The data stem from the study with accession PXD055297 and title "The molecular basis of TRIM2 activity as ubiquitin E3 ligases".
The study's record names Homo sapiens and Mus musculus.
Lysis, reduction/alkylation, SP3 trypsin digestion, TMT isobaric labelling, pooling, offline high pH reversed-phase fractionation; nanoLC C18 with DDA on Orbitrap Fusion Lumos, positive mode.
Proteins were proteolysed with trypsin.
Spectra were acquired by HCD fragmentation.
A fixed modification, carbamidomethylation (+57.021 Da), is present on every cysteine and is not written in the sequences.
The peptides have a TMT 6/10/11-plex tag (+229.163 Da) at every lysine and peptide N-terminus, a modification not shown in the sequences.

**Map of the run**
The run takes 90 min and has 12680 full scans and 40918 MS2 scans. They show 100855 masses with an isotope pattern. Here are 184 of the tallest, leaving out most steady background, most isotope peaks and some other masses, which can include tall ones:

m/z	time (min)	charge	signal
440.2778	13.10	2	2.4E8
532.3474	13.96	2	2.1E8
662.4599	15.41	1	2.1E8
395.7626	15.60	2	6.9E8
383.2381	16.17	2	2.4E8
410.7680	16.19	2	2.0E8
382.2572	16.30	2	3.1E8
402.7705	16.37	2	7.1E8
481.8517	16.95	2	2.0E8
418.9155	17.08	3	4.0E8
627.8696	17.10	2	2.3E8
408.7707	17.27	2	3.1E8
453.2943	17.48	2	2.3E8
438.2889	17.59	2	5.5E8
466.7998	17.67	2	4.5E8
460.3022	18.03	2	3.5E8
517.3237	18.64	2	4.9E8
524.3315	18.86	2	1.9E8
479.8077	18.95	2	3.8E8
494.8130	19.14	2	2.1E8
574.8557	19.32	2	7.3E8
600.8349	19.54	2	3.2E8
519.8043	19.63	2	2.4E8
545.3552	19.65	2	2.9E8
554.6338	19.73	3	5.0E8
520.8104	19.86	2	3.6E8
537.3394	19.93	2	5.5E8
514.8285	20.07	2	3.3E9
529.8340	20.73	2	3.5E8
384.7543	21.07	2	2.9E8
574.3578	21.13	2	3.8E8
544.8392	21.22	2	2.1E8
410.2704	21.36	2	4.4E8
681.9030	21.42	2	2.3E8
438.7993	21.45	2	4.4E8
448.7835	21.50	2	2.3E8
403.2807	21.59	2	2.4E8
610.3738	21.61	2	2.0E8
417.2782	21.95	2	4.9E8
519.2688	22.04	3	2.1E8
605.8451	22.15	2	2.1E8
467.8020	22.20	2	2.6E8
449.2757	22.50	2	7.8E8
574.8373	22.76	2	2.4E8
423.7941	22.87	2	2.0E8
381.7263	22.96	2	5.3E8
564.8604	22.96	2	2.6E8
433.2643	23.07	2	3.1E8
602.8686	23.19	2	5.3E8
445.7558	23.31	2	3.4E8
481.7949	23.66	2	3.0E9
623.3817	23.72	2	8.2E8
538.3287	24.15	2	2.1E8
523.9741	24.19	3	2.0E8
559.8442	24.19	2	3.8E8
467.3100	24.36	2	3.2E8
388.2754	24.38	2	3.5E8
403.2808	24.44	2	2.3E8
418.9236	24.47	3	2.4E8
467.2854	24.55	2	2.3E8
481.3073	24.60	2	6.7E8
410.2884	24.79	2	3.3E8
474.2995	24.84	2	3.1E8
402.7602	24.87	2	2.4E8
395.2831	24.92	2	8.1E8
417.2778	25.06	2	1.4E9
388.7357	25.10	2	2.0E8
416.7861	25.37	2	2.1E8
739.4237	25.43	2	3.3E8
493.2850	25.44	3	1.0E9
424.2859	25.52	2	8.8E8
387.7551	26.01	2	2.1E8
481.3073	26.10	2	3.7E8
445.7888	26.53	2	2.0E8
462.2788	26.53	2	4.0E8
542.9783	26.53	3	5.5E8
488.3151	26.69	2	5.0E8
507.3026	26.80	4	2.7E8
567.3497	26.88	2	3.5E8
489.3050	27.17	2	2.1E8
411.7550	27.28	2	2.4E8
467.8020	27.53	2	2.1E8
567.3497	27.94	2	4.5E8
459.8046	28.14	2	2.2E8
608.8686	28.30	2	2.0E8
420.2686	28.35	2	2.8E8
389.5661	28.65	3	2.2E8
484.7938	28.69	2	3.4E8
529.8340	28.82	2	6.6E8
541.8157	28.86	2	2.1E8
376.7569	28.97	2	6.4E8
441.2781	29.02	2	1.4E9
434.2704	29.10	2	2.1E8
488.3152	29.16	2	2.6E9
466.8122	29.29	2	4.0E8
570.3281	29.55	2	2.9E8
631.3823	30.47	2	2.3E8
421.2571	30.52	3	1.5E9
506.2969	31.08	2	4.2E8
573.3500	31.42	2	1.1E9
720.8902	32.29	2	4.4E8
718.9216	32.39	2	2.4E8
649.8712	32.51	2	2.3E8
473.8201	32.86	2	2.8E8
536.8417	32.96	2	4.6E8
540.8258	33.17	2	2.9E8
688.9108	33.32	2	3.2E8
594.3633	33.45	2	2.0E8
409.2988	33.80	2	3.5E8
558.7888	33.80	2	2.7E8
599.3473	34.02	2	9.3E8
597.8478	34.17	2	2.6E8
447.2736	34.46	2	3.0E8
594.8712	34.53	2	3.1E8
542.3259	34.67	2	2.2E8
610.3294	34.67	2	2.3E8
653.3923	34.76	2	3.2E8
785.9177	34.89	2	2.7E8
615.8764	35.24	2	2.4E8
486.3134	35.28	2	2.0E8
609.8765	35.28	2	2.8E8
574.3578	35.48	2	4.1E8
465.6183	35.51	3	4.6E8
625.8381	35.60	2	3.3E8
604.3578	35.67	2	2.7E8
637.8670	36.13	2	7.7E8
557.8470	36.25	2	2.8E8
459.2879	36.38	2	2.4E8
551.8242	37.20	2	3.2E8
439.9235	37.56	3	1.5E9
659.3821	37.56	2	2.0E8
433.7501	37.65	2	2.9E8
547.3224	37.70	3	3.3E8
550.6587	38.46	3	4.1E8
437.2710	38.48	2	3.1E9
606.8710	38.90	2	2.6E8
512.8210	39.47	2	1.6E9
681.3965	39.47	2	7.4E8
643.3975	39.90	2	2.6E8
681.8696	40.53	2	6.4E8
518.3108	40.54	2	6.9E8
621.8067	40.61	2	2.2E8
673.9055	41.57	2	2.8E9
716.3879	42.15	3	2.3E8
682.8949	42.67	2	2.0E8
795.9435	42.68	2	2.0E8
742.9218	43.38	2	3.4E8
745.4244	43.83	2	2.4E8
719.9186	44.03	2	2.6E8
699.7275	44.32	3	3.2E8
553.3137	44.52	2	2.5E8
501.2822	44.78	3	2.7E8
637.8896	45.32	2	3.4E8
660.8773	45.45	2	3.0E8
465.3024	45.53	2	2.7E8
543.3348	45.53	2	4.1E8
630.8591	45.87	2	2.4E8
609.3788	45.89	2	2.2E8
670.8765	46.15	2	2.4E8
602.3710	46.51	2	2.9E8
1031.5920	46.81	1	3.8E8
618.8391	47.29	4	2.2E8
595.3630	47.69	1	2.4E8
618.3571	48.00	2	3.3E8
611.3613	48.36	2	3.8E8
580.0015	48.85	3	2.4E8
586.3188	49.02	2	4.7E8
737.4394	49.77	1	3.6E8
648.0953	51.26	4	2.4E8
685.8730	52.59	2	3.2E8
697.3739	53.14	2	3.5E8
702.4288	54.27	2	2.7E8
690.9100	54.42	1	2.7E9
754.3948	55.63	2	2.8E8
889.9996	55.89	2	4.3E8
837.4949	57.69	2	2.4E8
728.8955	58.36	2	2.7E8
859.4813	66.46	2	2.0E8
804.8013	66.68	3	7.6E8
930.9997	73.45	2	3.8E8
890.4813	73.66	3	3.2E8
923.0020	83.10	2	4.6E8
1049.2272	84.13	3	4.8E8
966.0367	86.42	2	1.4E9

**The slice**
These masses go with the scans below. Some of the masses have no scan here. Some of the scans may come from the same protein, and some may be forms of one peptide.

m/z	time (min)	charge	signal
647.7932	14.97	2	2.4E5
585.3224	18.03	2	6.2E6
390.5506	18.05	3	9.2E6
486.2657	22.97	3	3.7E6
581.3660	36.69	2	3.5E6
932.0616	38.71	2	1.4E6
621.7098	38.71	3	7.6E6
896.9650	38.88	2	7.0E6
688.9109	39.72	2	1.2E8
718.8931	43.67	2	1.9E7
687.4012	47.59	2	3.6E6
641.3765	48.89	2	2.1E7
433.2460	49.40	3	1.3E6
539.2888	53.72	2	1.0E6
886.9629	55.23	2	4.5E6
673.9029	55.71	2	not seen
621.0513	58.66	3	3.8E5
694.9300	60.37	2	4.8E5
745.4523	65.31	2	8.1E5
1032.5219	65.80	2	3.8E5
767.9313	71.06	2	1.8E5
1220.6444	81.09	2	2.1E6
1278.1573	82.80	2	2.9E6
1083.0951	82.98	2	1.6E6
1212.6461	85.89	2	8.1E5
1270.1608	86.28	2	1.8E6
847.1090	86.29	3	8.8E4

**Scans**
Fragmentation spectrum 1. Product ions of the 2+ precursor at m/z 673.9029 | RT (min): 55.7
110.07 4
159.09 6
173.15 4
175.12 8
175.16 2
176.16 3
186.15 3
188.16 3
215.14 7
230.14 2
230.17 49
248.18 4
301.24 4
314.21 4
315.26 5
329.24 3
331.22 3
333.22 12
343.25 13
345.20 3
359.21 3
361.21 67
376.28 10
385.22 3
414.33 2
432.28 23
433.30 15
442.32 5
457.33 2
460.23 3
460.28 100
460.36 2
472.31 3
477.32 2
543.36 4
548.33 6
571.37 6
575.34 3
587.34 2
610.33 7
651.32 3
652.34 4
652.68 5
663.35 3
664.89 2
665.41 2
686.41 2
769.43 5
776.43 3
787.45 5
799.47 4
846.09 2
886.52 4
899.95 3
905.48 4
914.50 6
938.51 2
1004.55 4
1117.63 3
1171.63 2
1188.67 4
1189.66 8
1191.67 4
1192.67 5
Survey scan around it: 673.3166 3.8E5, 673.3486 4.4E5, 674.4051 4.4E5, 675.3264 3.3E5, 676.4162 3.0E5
Best candidate: LVEIDN[+0.9840]GK, 99%
Explained peaks: {"230.17": "whole tag", "315.26": "a1", "343.25": "b1", "376.28": "y1", "414.33": "a2", "433.30": "y2", "442.32": "b2", "548.33": "y3", "571.37": "b3", "663.35": "y4", "776.43": "y5", "799.47": "b5", "905.48": "y6", "914.50": "b6", "1004.55": "y7"}

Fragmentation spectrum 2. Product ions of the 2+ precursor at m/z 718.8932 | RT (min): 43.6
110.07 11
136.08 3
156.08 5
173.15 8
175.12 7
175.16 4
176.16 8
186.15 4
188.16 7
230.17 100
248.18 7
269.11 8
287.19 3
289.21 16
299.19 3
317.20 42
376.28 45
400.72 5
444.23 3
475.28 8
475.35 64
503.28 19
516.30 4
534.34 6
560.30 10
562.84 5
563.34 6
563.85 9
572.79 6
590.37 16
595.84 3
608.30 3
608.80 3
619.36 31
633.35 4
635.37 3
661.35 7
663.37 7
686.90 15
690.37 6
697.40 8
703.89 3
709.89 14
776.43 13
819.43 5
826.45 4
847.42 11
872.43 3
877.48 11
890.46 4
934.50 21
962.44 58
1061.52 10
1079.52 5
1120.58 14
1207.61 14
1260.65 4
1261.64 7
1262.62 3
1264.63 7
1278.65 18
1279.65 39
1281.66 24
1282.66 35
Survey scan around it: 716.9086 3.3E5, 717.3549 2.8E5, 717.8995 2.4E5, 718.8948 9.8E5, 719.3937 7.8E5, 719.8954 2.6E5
Best candidate: SWGTGEDVK, 99%
Explained peaks: {"230.17": "whole tag", "289.21": "a1", "317.20": "b1", "376.28": "y1", "475.28": "a2", "475.35": "y2", "503.28": "b2", "560.30": "b3", "590.37": "y3", "661.35": "b4", "709.89": "precursor-H2O++", "776.43": "y5", "819.43": "a6", "847.42": "b6", "877.48": "y6", "934.50": "y7", "962.44": "b7", "1061.52": "b8", "1120.58": "y8"}

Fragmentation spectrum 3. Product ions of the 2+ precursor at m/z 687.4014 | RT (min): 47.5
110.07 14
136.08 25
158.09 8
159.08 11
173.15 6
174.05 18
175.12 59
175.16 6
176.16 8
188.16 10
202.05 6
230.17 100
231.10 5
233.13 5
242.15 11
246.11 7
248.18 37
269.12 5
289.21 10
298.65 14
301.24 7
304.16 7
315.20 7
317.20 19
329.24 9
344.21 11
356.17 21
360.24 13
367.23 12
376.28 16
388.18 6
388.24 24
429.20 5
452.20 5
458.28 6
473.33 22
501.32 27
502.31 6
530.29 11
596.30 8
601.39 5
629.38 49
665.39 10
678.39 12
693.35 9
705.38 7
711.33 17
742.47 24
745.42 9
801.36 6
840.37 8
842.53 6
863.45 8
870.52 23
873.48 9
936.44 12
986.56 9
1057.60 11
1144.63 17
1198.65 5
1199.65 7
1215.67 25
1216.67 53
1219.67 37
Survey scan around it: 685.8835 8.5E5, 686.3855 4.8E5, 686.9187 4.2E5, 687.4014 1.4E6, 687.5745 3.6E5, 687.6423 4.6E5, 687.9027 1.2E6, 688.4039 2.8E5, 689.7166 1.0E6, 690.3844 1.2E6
Best candidate: SALQLQVTER, 99%
Explained peaks: {"158.09": "y1-NH3", "175.12": "y1", "230.17": "whole tag", "289.21": "a1", "304.16": "y2", "317.20": "b1", "360.24": "a2", "388.18": "y3-NH3", "388.24": "b2", "473.33": "a3", "501.32": "b3", "601.39": "a4", "629.38": "b4", "678.39": "precursor-H2O++", "742.47": "b5", "745.42": "y6", "842.53": "a6", "870.52": "b6", "873.48": "y7", "986.56": "y8", "1057.60": "y9"}

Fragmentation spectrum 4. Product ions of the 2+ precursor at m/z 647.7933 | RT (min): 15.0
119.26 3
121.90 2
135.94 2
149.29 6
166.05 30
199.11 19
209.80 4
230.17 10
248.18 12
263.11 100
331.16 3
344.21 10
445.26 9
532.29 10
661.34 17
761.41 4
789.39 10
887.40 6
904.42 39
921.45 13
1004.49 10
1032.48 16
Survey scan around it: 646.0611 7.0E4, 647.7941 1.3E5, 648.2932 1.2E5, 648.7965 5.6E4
Best candidate: NTSEQDQPM[+15.9949], 98%
Explained peaks: {"166.05": "y1", "199.11": "y2-CH4SO", "230.17": "whole tag", "263.11": "y2", "344.21": "b1", "445.26": "b2", "532.29": "b3", "661.34": "b4", "789.39": "b5", "887.40": "b6-NH3", "904.42": "b6", "1004.49": "a7", "1032.48": "b7"}

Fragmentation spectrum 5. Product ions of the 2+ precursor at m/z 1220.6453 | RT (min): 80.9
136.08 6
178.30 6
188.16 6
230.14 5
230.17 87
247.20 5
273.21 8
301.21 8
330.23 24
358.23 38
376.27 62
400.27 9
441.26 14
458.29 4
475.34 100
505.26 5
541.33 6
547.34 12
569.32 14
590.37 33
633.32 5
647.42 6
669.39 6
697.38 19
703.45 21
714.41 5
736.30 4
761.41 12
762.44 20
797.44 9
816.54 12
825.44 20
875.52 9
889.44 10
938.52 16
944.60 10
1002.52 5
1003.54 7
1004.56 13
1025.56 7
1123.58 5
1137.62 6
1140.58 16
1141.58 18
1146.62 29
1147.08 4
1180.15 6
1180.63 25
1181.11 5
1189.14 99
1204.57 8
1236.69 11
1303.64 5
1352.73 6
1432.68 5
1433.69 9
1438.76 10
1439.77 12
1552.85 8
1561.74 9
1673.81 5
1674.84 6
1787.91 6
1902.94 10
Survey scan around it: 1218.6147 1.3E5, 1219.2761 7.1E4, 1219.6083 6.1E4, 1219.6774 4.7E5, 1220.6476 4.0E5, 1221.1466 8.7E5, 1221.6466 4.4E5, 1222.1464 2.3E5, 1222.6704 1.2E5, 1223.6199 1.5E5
Best candidate: QM[+15.9949]QQQLSDYEQLLDVK, 99%
Explained peaks: {"136.08": "imm Y", "230.17": "whole tag", "330.23": "a1", "358.23": "b1", "376.27": "y1", "441.26": "b2-CH4SO", "475.34": "y2", "505.26": "b2", "569.32": "b3-CH4SO", "590.37": "y3", "633.32": "b3", "697.38": "b4-CH4SO", "703.45": "y4", "816.54": "y5", "825.44": "b5-CH4SO", "889.44": "b5", "938.52": "b6-CH4SO", "944.60": "y6", "1002.52": "b6", "1025.56": "b7-CH4SO", "1140.58": "b8-CH4SO", "1141.58": "b8-CH4SO isotope", "1204.57": "b8", "1236.69": "y8", "1303.64": "b9-CH4SO", "1432.68": "b10-CH4SO", "1438.76": "y10", "1439.77": "y10 isotope"}

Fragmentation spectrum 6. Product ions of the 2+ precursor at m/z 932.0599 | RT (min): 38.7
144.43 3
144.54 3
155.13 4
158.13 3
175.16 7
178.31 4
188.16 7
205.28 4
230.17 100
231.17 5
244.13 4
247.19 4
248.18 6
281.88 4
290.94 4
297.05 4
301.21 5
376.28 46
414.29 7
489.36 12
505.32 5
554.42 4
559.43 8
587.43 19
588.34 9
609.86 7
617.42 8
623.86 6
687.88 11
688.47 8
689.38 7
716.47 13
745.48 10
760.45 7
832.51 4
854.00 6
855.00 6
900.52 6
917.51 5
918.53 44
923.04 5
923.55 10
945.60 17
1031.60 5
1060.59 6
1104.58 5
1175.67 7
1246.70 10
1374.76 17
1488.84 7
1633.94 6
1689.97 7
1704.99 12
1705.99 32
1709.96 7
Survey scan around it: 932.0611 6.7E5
Best candidate: KESDLSGAQIK, 99%
Explained peaks: {"230.17": "whole tag", "376.28": "y1", "489.36": "y2", "559.43": "a1", "587.43": "b1", "588.34": "b7++", "617.42": "y3", "623.86": "b8++", "687.88": "b9++", "688.47": "y4", "716.47": "b2", "745.48": "y5", "832.51": "y6", "900.52": "b4-H2O", "918.53": "b4", "923.04": "precursor-H2O++", "923.55": "precursor-NH3++", "945.60": "y7", "1031.60": "b5", "1175.67": "b7", "1246.70": "b8", "1374.76": "b9"}

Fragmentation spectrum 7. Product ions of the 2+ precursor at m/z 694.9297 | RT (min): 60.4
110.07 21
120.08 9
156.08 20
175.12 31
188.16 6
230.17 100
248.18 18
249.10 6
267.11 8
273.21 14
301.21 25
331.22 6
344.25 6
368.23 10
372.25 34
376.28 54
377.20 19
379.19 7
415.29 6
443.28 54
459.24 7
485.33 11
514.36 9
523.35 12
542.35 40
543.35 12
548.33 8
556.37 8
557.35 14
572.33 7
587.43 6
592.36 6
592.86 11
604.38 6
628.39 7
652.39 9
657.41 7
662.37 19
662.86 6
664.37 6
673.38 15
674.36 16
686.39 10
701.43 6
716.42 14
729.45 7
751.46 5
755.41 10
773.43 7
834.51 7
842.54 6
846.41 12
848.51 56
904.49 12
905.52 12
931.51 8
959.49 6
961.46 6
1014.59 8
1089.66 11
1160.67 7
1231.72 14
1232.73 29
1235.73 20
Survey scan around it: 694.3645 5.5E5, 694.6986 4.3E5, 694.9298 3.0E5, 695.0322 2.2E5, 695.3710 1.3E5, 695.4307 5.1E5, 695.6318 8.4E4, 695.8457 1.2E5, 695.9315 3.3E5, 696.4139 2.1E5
Best candidate: AALATALGDK, 99%
Explained peaks: {"230.17": "whole tag", "273.21": "a1", "301.21": "b1", "344.25": "a2", "372.25": "b2", "376.28": "y1", "485.33": "b3", "548.33": "y3", "556.37": "b4", "657.41": "b5"}

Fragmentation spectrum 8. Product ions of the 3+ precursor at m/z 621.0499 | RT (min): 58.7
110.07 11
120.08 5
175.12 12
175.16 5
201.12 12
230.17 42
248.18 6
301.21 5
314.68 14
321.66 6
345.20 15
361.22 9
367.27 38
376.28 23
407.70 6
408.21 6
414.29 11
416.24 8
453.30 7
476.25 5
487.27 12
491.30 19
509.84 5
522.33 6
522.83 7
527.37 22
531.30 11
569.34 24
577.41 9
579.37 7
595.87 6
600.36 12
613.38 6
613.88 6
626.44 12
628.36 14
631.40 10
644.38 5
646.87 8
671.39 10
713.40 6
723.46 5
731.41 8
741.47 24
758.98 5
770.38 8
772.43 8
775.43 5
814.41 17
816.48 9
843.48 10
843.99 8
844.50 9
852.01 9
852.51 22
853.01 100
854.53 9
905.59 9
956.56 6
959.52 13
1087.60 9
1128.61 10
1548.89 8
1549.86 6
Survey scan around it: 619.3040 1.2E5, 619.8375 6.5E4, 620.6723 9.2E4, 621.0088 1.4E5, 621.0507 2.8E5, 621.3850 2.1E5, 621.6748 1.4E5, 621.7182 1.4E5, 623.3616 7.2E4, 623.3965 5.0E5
Best candidate: DAALATALGDKK, 99%
Explained peaks: {"230.17": "whole tag", "345.20": "b1", "367.27": "y2++", "376.28": "y1", "416.24": "b2", "453.30": "y4++", "487.27": "b3", "509.84": "y5++", "595.87": "y7++", "600.36": "b4", "631.40": "y8++", "671.39": "b5", "723.46": "y10++", "758.98": "y11++", "772.43": "b6", "843.48": "b7", "905.59": "y4", "956.56": "b8", "1128.61": "b10"}

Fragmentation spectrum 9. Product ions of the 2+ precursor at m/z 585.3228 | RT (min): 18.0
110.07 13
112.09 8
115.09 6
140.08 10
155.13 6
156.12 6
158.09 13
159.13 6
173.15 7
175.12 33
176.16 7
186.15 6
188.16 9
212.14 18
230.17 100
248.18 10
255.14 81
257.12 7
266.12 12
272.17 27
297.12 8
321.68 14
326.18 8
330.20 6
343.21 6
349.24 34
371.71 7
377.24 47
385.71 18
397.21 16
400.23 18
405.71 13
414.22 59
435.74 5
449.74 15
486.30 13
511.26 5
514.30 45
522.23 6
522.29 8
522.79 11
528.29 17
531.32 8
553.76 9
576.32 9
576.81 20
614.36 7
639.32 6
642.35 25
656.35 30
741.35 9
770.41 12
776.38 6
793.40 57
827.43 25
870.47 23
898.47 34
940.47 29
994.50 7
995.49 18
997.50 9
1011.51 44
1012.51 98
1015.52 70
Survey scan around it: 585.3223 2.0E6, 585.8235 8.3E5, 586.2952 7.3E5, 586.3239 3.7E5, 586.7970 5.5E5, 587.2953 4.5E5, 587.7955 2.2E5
Best candidate: FHQQGAPR, 99%
Explained peaks: {"110.07": "imm H", "112.09": "imm R-NH3", "158.09": "y1-NH3", "175.12": "y1", "230.17": "whole tag", "255.14": "y2-NH3", "257.12": "QQ internal", "266.12": "HQ internal", "272.17": "y2", "326.18": "y3-NH3", "343.21": "y3", "349.24": "a1", "377.24": "b1", "385.71": "b4++", "397.21": "y7++", "400.23": "y4", "405.71": "b5-NH3++", "414.22": "b5++", "449.74": "b6++", "486.30": "a2", "511.26": "y5-NH3", "514.30": "b2", "528.29": "y5", "576.81": "precursor-NH3++", "614.36": "a3", "639.32": "y6-NH3", "642.35": "b3", "656.35": "y6", "770.41": "b4", "776.38": "y7-NH3", "793.40": "y7", "827.43": "b5", "870.47": "a6", "898.47": "b6"}

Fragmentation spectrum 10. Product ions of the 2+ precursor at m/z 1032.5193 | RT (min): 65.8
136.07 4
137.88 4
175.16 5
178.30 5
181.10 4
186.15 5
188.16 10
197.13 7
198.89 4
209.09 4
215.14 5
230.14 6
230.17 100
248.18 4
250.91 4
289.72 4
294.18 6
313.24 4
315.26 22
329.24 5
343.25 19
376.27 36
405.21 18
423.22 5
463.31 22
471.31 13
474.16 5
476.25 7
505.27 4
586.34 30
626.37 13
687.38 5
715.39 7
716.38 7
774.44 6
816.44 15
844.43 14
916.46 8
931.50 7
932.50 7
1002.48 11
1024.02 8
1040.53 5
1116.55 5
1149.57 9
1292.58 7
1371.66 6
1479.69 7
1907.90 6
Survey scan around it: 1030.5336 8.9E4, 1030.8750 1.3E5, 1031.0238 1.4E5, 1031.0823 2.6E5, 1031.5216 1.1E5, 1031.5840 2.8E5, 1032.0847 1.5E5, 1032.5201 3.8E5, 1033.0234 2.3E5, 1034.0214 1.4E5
Best candidate: LQDEEASMGTFYSK, 99%
Explained peaks: {"136.07": "imm Y", "230.17": "whole tag", "315.26": "a1", "343.25": "b1", "376.27": "y1", "463.31": "y2", "471.31": "b2", "586.34": "b3", "626.37": "y3", "687.38": "a4", "715.39": "b4", "844.43": "b5", "931.50": "y6", "932.50": "y6 isotope", "1002.48": "b7", "1024.02": "precursor-NH3++", "1149.57": "y8"}

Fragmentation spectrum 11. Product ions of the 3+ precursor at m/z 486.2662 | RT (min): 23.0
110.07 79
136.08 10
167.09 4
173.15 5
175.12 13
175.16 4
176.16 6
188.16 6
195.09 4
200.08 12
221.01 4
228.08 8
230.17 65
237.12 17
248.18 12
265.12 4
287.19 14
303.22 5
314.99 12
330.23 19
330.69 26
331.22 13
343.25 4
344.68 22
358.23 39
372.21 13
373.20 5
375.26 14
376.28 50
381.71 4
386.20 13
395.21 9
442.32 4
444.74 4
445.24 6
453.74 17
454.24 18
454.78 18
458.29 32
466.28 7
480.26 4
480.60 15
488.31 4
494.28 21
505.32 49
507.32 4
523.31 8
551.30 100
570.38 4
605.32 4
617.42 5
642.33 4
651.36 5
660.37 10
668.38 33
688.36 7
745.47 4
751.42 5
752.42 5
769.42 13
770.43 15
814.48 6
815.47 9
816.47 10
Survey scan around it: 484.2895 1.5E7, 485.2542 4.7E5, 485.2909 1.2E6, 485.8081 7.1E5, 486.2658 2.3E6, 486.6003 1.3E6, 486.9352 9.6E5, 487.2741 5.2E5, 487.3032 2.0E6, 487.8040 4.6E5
Best candidate: TYGHTYEK, 99%
Explained peaks: {"110.07": "imm H", "136.08": "imm Y", "167.09": "GH-CO internal", "195.09": "GH internal", "230.17": "whole tag", "237.12": "TY-CO internal", "265.12": "TY internal", "303.22": "a1", "331.22": "b1", "344.68": "b4++", "376.28": "y1", "386.20": "b5-H2O++", "395.21": "b5++", "444.74": "y5-H2O++", "466.28": "a2", "480.26": "precursor-H2O+++", "494.28": "b2", "505.32": "y2", "523.31": "a3", "551.30": "b3", "660.37": "a4", "668.38": "y3", "688.36": "b4", "751.42": "y4-H2O", "769.42": "y4"}

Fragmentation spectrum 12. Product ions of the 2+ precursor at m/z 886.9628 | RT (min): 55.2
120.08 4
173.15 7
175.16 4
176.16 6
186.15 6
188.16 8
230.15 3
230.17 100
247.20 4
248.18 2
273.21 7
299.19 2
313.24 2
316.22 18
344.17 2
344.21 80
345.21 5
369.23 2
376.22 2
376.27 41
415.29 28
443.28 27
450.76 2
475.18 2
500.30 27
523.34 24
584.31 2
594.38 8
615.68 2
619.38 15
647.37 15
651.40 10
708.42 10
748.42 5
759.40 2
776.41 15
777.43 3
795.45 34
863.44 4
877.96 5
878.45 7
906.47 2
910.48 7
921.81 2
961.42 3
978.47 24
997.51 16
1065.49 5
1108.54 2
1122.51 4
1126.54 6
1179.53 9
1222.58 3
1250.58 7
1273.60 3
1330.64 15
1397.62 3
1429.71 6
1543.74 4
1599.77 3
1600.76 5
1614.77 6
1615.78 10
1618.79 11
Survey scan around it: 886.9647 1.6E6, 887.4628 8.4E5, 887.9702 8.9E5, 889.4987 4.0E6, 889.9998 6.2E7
Best candidate: NVGFESDSGGAFK, 99%
Explained peaks: {"120.08": "imm F", "230.17": "whole tag", "316.22": "a1", "344.21": "b1", "376.27": "y1", "415.29": "a2", "443.28": "b2", "500.30": "b3", "523.34": "y2", "594.38": "y3", "619.38": "a4", "647.37": "b4", "651.40": "y4", "708.42": "y5", "748.42": "a5", "776.41": "b5", "777.43": "y6-H2O", "795.45": "y6", "863.44": "b6", "877.96": "precursor-H2O++", "878.45": "precursor-NH3++", "910.48": "y7", "978.47": "b7", "997.51": "y8", "1065.49": "b8", "1108.54": "y9-H2O", "1122.51": "b9", "1126.54": "y9", "1179.53": "b10", "1222.58": "a11", "1250.58": "b11", "1273.60": "y10", "1330.64": "y11", "1429.71": "y12"}

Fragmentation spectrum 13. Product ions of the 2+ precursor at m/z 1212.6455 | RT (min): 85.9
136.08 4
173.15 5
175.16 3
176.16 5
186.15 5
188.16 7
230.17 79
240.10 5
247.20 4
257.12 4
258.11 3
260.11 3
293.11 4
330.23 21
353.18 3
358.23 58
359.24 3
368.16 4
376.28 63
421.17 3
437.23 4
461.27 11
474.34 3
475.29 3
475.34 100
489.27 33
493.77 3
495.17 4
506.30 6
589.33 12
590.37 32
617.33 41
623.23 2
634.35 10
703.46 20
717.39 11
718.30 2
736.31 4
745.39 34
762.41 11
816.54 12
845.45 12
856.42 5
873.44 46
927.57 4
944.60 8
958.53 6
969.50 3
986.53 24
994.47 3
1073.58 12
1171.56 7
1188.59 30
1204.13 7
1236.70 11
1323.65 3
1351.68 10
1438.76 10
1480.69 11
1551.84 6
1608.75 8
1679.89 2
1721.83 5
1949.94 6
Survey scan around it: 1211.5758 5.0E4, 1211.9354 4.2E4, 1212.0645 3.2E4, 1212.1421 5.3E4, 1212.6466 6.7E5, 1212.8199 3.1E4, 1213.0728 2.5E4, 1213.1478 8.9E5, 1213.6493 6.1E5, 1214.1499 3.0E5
Compared with scan 5, the neutral mass is about 16.00 Da lighter. The peaks in common include scan 5's y1, y2, y3, y4, y5, y6, y8 and y10. Moved by the same mass: scan 5's b2 to 489.27, b3 to 617.33, b5 to 873.44, b6 to 986.53, b8 to 1188.59.
Best candidate: QMQQQLSDYEQLLDVK, 99%
Explained peaks: {"136.08": "imm Y", "230.17": "whole tag", "240.10": "EQ-H2O internal", "257.12": "QQ internal", "258.11": "EQ internal", "260.11": "MQ internal", "293.11": "YE internal", "330.23": "a1", "358.23": "b1", "376.28": "y1", "421.17": "YEQ internal", "461.27": "a2", "475.34": "y2", "489.27": "b2", "495.17": "SDYE internal", "589.33": "a3", "590.37": "y3", "617.33": "b3", "703.46": "y4", "717.39": "a4", "745.39": "b4", "816.54": "y5", "845.45": "a5", "856.42": "b5-NH3", "873.44": "b5", "927.57": "y6-NH3", "944.60": "y6", "958.53": "a6", "969.50": "b6-NH3", "986.53": "b6", "1171.56": "b8-NH3", "1188.59": "b8", "1204.13": "precursor-NH3++", "1236.70": "y8", "1438.76": "y10", "1480.69": "b10", "1551.84": "y11", "1608.75": "b11", "1679.89": "y12", "1721.83": "b12", "1949.94": "b14"}

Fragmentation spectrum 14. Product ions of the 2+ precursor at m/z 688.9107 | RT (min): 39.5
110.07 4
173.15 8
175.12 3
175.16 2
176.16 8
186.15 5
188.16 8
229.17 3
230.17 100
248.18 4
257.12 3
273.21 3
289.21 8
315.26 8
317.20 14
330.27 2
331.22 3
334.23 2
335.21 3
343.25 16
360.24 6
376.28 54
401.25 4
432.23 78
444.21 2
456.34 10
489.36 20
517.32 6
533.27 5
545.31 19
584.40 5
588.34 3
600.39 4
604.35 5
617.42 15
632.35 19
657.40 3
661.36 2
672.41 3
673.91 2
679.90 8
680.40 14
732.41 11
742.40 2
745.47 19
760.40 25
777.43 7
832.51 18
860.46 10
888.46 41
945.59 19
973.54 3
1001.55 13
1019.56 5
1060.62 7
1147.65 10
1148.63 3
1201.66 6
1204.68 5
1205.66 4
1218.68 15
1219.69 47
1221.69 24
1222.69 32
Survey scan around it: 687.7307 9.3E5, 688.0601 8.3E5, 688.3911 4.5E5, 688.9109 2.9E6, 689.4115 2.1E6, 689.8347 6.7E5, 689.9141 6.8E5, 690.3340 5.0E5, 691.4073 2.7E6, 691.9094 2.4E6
Against scan 6, the neutral mass is about 486.30 Da lighter. Shared peaks include that scan's y1, y2, y3, y5, y6 and y7. Shifted by that mass: that scan's b4 to 432.23 (b2 here), b5 to 545.31 (b3 here), b8 to 760.40 (b6 here), b9 to 888.46 (b7 here).
Best candidate: SDLSGAQIK, 99%
Explained peaks: {"230.17": "whole tag", "257.12": "GAQ internal", "289.21": "a1", "317.20": "b1", "376.28": "y1", "432.23": "b2", "489.36": "y2", "517.32": "a3", "545.31": "b3", "600.39": "y3-NH3", "604.35": "a4", "617.42": "y3", "632.35": "b4", "679.90": "precursor-H2O++", "680.40": "precursor-NH3++", "732.41": "a6", "742.40": "b6-H2O", "745.47": "y5", "760.40": "b6", "832.51": "y6", "888.46": "b7", "945.59": "y7", "1001.55": "b8", "1060.62": "y8"}

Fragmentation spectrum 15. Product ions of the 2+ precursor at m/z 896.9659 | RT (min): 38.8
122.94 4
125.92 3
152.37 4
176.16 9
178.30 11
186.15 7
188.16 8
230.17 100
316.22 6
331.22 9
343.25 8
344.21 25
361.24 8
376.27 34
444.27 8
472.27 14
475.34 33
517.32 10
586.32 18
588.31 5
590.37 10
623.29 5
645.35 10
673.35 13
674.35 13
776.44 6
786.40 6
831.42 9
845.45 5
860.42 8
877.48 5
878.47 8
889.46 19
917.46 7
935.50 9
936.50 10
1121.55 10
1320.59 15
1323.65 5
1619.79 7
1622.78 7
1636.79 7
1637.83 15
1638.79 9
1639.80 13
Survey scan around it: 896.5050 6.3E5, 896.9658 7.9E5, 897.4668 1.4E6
Compared with scan 2, the neutral mass is about 356.15 Da heavier. The peaks in common include that scan's y1, y2, y3, y5 and y6. Shifted by that mass: that scan's b1 to 673.35 (b4 here).
Best candidate: NQNSWGTGEDVK, 99%
Explained peaks: {"230.17": "whole tag", "316.22": "a1", "344.21": "b1", "376.27": "y1", "444.27": "a2", "472.27": "b2", "475.34": "y2", "586.32": "b3", "590.37": "y3", "645.35": "a4", "673.35": "b4", "776.44": "y5", "877.48": "y6", "917.46": "y7-NH3"}

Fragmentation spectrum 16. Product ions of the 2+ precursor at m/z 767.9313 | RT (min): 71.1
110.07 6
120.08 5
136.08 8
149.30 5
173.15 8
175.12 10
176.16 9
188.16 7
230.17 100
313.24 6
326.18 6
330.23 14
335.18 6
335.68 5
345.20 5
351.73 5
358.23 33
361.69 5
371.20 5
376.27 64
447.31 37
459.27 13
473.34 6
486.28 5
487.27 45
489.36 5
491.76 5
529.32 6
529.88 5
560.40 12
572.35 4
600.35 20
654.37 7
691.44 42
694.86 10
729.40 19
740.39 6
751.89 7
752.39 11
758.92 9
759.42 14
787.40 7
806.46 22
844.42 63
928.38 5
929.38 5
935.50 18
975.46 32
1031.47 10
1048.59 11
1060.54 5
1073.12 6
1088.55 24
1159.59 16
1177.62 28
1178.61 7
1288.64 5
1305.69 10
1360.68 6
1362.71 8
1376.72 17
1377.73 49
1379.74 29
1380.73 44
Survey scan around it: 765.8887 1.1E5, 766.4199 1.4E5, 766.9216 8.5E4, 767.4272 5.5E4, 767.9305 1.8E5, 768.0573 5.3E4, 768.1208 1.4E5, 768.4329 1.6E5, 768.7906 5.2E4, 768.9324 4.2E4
Best candidate: QELEDMLAK, 99%
Explained peaks: {"230.17": "whole tag", "330.23": "a1", "358.23": "b1", "376.27": "y1", "447.31": "y2", "459.27": "a2", "487.27": "b2", "560.40": "y3", "572.35": "a3", "600.35": "b3", "691.44": "y4", "729.40": "b4", "758.92": "precursor-H2O++", "759.42": "precursor-NH3++", "806.46": "y5", "844.42": "b5", "935.50": "y6", "975.46": "b6", "1048.59": "y7", "1088.55": "b7", "1159.59": "b8", "1177.62": "y8"}

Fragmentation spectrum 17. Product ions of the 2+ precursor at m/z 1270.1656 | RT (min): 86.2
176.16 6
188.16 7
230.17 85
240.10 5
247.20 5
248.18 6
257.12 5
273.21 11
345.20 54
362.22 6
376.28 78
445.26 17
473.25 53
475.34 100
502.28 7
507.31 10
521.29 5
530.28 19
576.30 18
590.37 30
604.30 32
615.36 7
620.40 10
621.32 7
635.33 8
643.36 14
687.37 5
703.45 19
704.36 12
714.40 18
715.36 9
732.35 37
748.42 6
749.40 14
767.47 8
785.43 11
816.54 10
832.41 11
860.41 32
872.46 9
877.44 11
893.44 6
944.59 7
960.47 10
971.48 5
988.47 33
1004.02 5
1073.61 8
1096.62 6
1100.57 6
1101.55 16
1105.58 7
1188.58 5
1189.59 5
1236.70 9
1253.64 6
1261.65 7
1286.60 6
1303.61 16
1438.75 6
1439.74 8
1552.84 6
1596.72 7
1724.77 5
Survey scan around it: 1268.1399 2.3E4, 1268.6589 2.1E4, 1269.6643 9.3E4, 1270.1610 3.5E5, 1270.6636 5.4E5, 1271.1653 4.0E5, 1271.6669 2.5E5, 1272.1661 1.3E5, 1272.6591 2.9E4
Against scan 13, this peptide measures about 115.04 Da heavier. Recurring here: scan 13's y1, y2, y3, y4, y5, y6 and y8. Moved by the same mass: that scan's b2 to 604.30 (b3 here), b3 to 732.35 (b4 here), b4 to 860.41 (b5 here), b5 to 988.47 (b6 here), b6 to 1101.55 (b7 here).
Best candidate: DQMQQQLSDYEQLLDVK, 99%
Explained peaks: {"230.17": "whole tag", "257.12": "QQ internal", "345.20": "b1", "376.28": "y1", "445.26": "a2", "473.25": "b2", "475.34": "y2", "576.30": "a3", "590.37": "y3", "604.30": "b3", "703.45": "y4", "704.36": "a4", "732.35": "b4", "816.54": "y5", "832.41": "a5", "860.41": "b5", "944.59": "y6", "960.47": "a6", "988.47": "b6", "1101.55": "b7", "1188.58": "b8", "1189.59": "b8 isotope", "1236.70": "y8", "1261.65": "precursor-NH3++", "1286.60": "b9-NH3", "1303.61": "b9"}

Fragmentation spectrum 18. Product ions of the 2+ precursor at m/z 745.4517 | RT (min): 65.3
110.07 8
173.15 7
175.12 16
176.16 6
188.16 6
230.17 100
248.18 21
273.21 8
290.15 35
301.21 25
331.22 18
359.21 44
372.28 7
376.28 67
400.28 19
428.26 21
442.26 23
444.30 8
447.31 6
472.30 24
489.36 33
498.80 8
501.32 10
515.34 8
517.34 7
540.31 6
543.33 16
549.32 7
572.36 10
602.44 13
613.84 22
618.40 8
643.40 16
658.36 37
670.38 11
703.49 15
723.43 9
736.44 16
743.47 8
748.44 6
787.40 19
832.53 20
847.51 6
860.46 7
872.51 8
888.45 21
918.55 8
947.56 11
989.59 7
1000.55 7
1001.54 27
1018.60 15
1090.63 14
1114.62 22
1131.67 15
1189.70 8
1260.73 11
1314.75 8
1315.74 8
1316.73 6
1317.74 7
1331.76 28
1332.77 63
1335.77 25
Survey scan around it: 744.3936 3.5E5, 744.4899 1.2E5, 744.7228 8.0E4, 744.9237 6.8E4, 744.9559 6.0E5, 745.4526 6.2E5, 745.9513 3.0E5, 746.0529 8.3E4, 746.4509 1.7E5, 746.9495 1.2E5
Best candidate: Q[+0.9840]LADETLLK, 90%
Explained peaks: {"230.17": "whole tag", "331.22": "a1", "359.21": "b1", "376.28": "y1", "444.30": "a2", "472.30": "b2", "489.36": "y2", "515.34": "a3", "543.33": "b3", "602.44": "y3", "658.36": "b4", "703.49": "y4", "736.44": "precursor-H2O++", "787.40": "b5", "832.53": "y5", "860.46": "a6", "888.45": "b6", "947.56": "y6", "1001.54": "b7", "1018.60": "y7", "1114.62": "b8", "1131.67": "y8"}

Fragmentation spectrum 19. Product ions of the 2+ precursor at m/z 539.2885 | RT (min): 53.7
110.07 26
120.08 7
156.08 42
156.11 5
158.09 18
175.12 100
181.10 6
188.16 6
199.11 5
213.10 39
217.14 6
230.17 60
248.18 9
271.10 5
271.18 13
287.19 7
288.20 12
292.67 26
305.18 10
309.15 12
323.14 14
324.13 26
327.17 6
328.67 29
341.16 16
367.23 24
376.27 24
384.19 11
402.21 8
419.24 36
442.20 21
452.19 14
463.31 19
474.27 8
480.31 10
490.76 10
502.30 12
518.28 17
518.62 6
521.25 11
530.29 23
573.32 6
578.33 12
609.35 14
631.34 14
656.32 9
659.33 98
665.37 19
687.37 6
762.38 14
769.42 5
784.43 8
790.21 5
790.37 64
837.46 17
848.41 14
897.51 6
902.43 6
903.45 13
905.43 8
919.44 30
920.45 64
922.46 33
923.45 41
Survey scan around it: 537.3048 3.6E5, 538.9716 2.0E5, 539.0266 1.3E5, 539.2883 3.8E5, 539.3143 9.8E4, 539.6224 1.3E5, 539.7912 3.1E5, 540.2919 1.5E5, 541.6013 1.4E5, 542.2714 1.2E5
Best candidate: GGWEMIR, 95%
Explained peaks: {"158.09": "y1-NH3", "175.12": "y1", "230.17": "whole tag", "271.18": "y2-NH3", "287.19": "b1", "288.20": "y2", "419.24": "y3", "502.30": "a3", "530.29": "b3", "631.34": "a4", "659.33": "b4", "762.38": "a5", "790.37": "b5", "903.45": "b6"}

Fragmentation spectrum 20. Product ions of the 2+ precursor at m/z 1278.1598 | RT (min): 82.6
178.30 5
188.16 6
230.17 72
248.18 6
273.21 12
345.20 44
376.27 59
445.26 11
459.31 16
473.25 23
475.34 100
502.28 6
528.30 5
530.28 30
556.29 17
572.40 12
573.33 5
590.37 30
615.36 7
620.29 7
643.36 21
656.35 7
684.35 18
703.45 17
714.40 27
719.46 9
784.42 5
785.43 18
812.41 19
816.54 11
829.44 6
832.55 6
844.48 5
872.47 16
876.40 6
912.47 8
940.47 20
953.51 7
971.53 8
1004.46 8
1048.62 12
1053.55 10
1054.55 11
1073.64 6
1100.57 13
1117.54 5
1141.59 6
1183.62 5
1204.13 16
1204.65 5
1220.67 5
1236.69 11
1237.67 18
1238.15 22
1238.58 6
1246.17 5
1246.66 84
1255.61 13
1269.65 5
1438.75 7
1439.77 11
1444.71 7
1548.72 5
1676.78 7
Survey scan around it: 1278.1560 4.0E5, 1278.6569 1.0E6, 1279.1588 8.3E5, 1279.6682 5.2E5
Compared with scan 17, the neutral mass is about 15.99 Da heavier. The peaks in common include scan 17's b1, b2, y1, y2, y3, y4, y5 and y8. Moved by the same mass: scan 17's b3 to 620.29, b5 to 876.40, b6 to 1004.46, b7 to 1117.54.
Best candidate: DQM[+15.9949]QQQLSDYEQLLDVK, 99%
Explained peaks: {"230.17": "whole tag", "345.20": "b1", "376.27": "y1", "445.26": "a2", "473.25": "b2", "475.34": "y2", "556.29": "b3-CH4SO", "590.37": "y3", "620.29": "b3", "684.35": "b4-CH4SO", "703.45": "y4", "812.41": "b5-CH4SO", "816.54": "y5", "876.40": "b5", "940.47": "b6-CH4SO", "1004.46": "b6", "1053.55": "b7-CH4SO", "1054.55": "b7-CH4SO isotope", "1073.64": "y7", "1117.54": "b7", "1236.69": "y8", "1255.61": "b9-CH4SO", "1269.65": "precursor-NH3++", "1438.75": "y10"}

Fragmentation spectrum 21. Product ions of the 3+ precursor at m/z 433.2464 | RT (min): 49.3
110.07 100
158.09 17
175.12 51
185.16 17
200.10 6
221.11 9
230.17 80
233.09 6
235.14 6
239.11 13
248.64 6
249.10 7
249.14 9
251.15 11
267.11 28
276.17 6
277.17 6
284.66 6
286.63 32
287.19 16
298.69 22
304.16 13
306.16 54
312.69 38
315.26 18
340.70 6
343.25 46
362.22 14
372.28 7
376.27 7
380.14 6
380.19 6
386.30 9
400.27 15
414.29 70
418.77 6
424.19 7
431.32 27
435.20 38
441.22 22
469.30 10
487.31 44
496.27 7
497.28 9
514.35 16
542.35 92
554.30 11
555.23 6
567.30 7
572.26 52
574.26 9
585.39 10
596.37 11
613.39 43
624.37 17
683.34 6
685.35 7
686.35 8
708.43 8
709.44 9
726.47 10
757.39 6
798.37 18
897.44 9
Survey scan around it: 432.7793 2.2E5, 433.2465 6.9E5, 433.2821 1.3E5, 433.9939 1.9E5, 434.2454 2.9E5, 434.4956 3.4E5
Best candidate: LAQALHEMR, 99%
Explained peaks: {"110.07": "imm H", "158.09": "y1-NH3", "175.12": "y1", "200.10": "AQ internal", "230.17": "whole tag", "239.11": "HE-CO internal", "249.10": "HE-H2O internal", "251.15": "LH internal", "267.11": "HE internal", "286.63": "y4++", "306.16": "y2", "315.26": "a1", "343.25": "b1", "380.19": "LHE internal", "386.30": "a2", "414.29": "b2", "435.20": "y3", "514.35": "a3", "542.35": "b3", "555.23": "y4-NH3", "572.26": "y4", "585.39": "a4", "596.37": "b4-NH3", "613.39": "b4", "685.35": "y5", "709.44": "b5-NH3", "726.47": "b5"}
Likely co-fragmented peptide: GISHVIVDEIHER/4 at m/z 433.99, with y2 304.16, b2 400.27, y3 441.22, b3 487.31, y4 554.30, b4 624.37, y5 683.34, y6 798.37, y7 897.44

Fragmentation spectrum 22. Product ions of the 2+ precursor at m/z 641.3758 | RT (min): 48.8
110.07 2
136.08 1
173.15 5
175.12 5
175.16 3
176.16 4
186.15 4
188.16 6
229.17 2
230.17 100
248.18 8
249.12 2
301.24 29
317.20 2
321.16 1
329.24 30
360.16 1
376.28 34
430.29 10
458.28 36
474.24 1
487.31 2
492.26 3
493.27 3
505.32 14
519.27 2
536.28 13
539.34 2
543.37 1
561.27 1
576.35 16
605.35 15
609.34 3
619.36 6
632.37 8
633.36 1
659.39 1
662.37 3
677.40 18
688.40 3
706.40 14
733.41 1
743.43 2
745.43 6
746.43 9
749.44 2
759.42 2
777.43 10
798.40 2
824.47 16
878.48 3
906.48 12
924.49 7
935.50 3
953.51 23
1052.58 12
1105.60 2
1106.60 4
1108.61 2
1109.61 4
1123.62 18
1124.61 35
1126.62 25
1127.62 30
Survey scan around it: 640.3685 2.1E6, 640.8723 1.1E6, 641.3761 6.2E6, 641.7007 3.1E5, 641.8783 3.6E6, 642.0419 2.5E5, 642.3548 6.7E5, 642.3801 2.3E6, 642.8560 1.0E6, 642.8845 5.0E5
Best candidate: VEFTAEK, 99%
Explained peaks: {"230.17": "whole tag", "249.12": "FT internal", "301.24": "a1", "329.24": "b1", "376.28": "y1", "430.29": "a2", "458.28": "b2", "487.31": "y2-H2O", "505.32": "y2", "576.35": "y3", "605.35": "b3", "632.37": "precursor-H2O++", "659.39": "y4-H2O", "677.40": "y4", "706.40": "b4", "749.44": "a5", "759.42": "b5-H2O", "777.43": "b5", "824.47": "y5", "878.48": "a6", "906.48": "b6", "935.50": "y6-H2O", "953.51": "y6"}

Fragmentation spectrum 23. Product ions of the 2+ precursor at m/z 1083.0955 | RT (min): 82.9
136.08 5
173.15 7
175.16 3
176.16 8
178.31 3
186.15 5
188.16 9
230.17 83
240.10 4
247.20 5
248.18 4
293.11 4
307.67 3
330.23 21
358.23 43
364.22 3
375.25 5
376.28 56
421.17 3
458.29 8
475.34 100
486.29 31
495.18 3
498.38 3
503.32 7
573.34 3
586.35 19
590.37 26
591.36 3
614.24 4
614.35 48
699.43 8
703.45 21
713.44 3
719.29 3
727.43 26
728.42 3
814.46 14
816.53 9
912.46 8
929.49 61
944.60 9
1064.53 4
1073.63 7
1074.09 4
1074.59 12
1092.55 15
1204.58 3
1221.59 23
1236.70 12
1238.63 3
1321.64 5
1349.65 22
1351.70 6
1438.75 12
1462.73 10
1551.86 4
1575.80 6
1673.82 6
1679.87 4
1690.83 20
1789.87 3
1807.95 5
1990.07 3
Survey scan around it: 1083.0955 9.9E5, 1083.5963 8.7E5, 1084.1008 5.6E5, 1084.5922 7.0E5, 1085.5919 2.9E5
Against scan 13, this peptide measures about 259.10 Da lighter. The peaks in common include that scan's y1, y2, y3, y4, y5, y6, y8 and y10. Shifted by that mass: scan 13's b4 to 486.29 (b2 here), b5 to 614.35 (b3 here), b6 to 727.43 (b4 here), b8 to 929.49 (b6 here), b10 to 1221.59 (b8 here).
Best candidate: QQQLSDYEQLLDVK, 99%
Explained peaks: {"136.08": "imm Y", "230.17": "whole tag", "293.11": "YE internal", "330.23": "a1", "358.23": "b1", "376.28": "y1", "458.29": "a2", "475.34": "y2", "486.29": "b2", "573.34": "y3-NH3", "586.35": "a3", "590.37": "y3", "614.35": "b3", "699.43": "a4", "703.45": "y4", "727.43": "b4", "814.46": "b5", "816.53": "y5", "912.46": "b6-NH3", "929.49": "b6", "944.60": "y6", "1073.63": "y7", "1074.09": "precursor-H2O++", "1074.59": "precursor-NH3++", "1092.55": "b7", "1221.59": "b8", "1236.70": "y8", "1349.65": "b9", "1438.75": "y10", "1462.73": "b10", "1575.80": "b11", "1673.82": "b12-NH3", "1690.83": "b12", "1807.95": "y13"}

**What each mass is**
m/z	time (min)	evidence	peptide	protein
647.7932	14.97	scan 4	NTSEQDQPM[+15.9949]	Lmnb1
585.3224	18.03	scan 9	FHQQGAPR	Lmnb1
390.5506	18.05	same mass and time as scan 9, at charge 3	FHQQGAPR	Lmnb1
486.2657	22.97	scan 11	TYGHTYEK	Arfgef1
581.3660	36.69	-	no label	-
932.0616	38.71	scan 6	KESDLSGAQIK	Lmnb1
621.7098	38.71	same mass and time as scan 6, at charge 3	KESDLSGAQIK	Lmnb1
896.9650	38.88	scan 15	NQNSWGTGEDVK	Lmnb1
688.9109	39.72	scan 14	SDLSGAQIK	Lmnb1
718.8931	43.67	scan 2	SWGTGEDVK	Lmnb1
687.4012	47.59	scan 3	SALQLQVTER	Lmnb1
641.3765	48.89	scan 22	VEFTAEK	Nup50
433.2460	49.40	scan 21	LAQALHEMR	Lmnb1
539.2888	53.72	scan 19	GGWEMIR	Lmnb1
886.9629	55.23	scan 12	NVGFESDSGGAFK	Nup50
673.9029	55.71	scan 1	LVEIDN[+0.9840]GK	Lmna
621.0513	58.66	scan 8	DAALATALGDKK	Lmnb1
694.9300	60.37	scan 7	AALATALGDK	Lmnb1
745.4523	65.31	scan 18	Q[+0.9840]LADETLLK	Lmnb1
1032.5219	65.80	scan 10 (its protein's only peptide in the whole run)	LQDEEASMGTFYSK	Fancd2 (rests on one peptide)
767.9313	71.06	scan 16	QELEDMLAK	Lmnb1
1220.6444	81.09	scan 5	QM[+15.9949]QQQLSDYEQLLDVK	Lmnb1
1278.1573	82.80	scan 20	DQM[+15.9949]QQQLSDYEQLLDVK	Lmnb1
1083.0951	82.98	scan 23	QQQLSDYEQLLDVK	Lmnb1
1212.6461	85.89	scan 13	QMQQQLSDYEQLLDVK	Lmnb1
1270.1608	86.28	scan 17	DQMQQQLSDYEQLLDVK	Lmnb1
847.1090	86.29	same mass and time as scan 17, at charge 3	DQMQQQLSDYEQLLDVK	Lmnb1

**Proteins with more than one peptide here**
- Scans 2, 3, 4, 5, 6, 7, 8, 9, 13, 14, 15, 16, 17, 18, 19, 20, 21 and 23: 16 peptides of Lamin-B1 (Lmnb1, P14733). These scans cover residues 59-68, 125-135, 147-158, 184-192, 243-251, 323-331, 352-368, 459-474, 518-529 and 572-579 of its 588 residues.
- Scans 12 and 22: 2 peptides of Nuclear pore complex protein Nup50 (Nup50, Q9JIH2). These scans cover residues 47-59 and 250-256 of its 466 residues.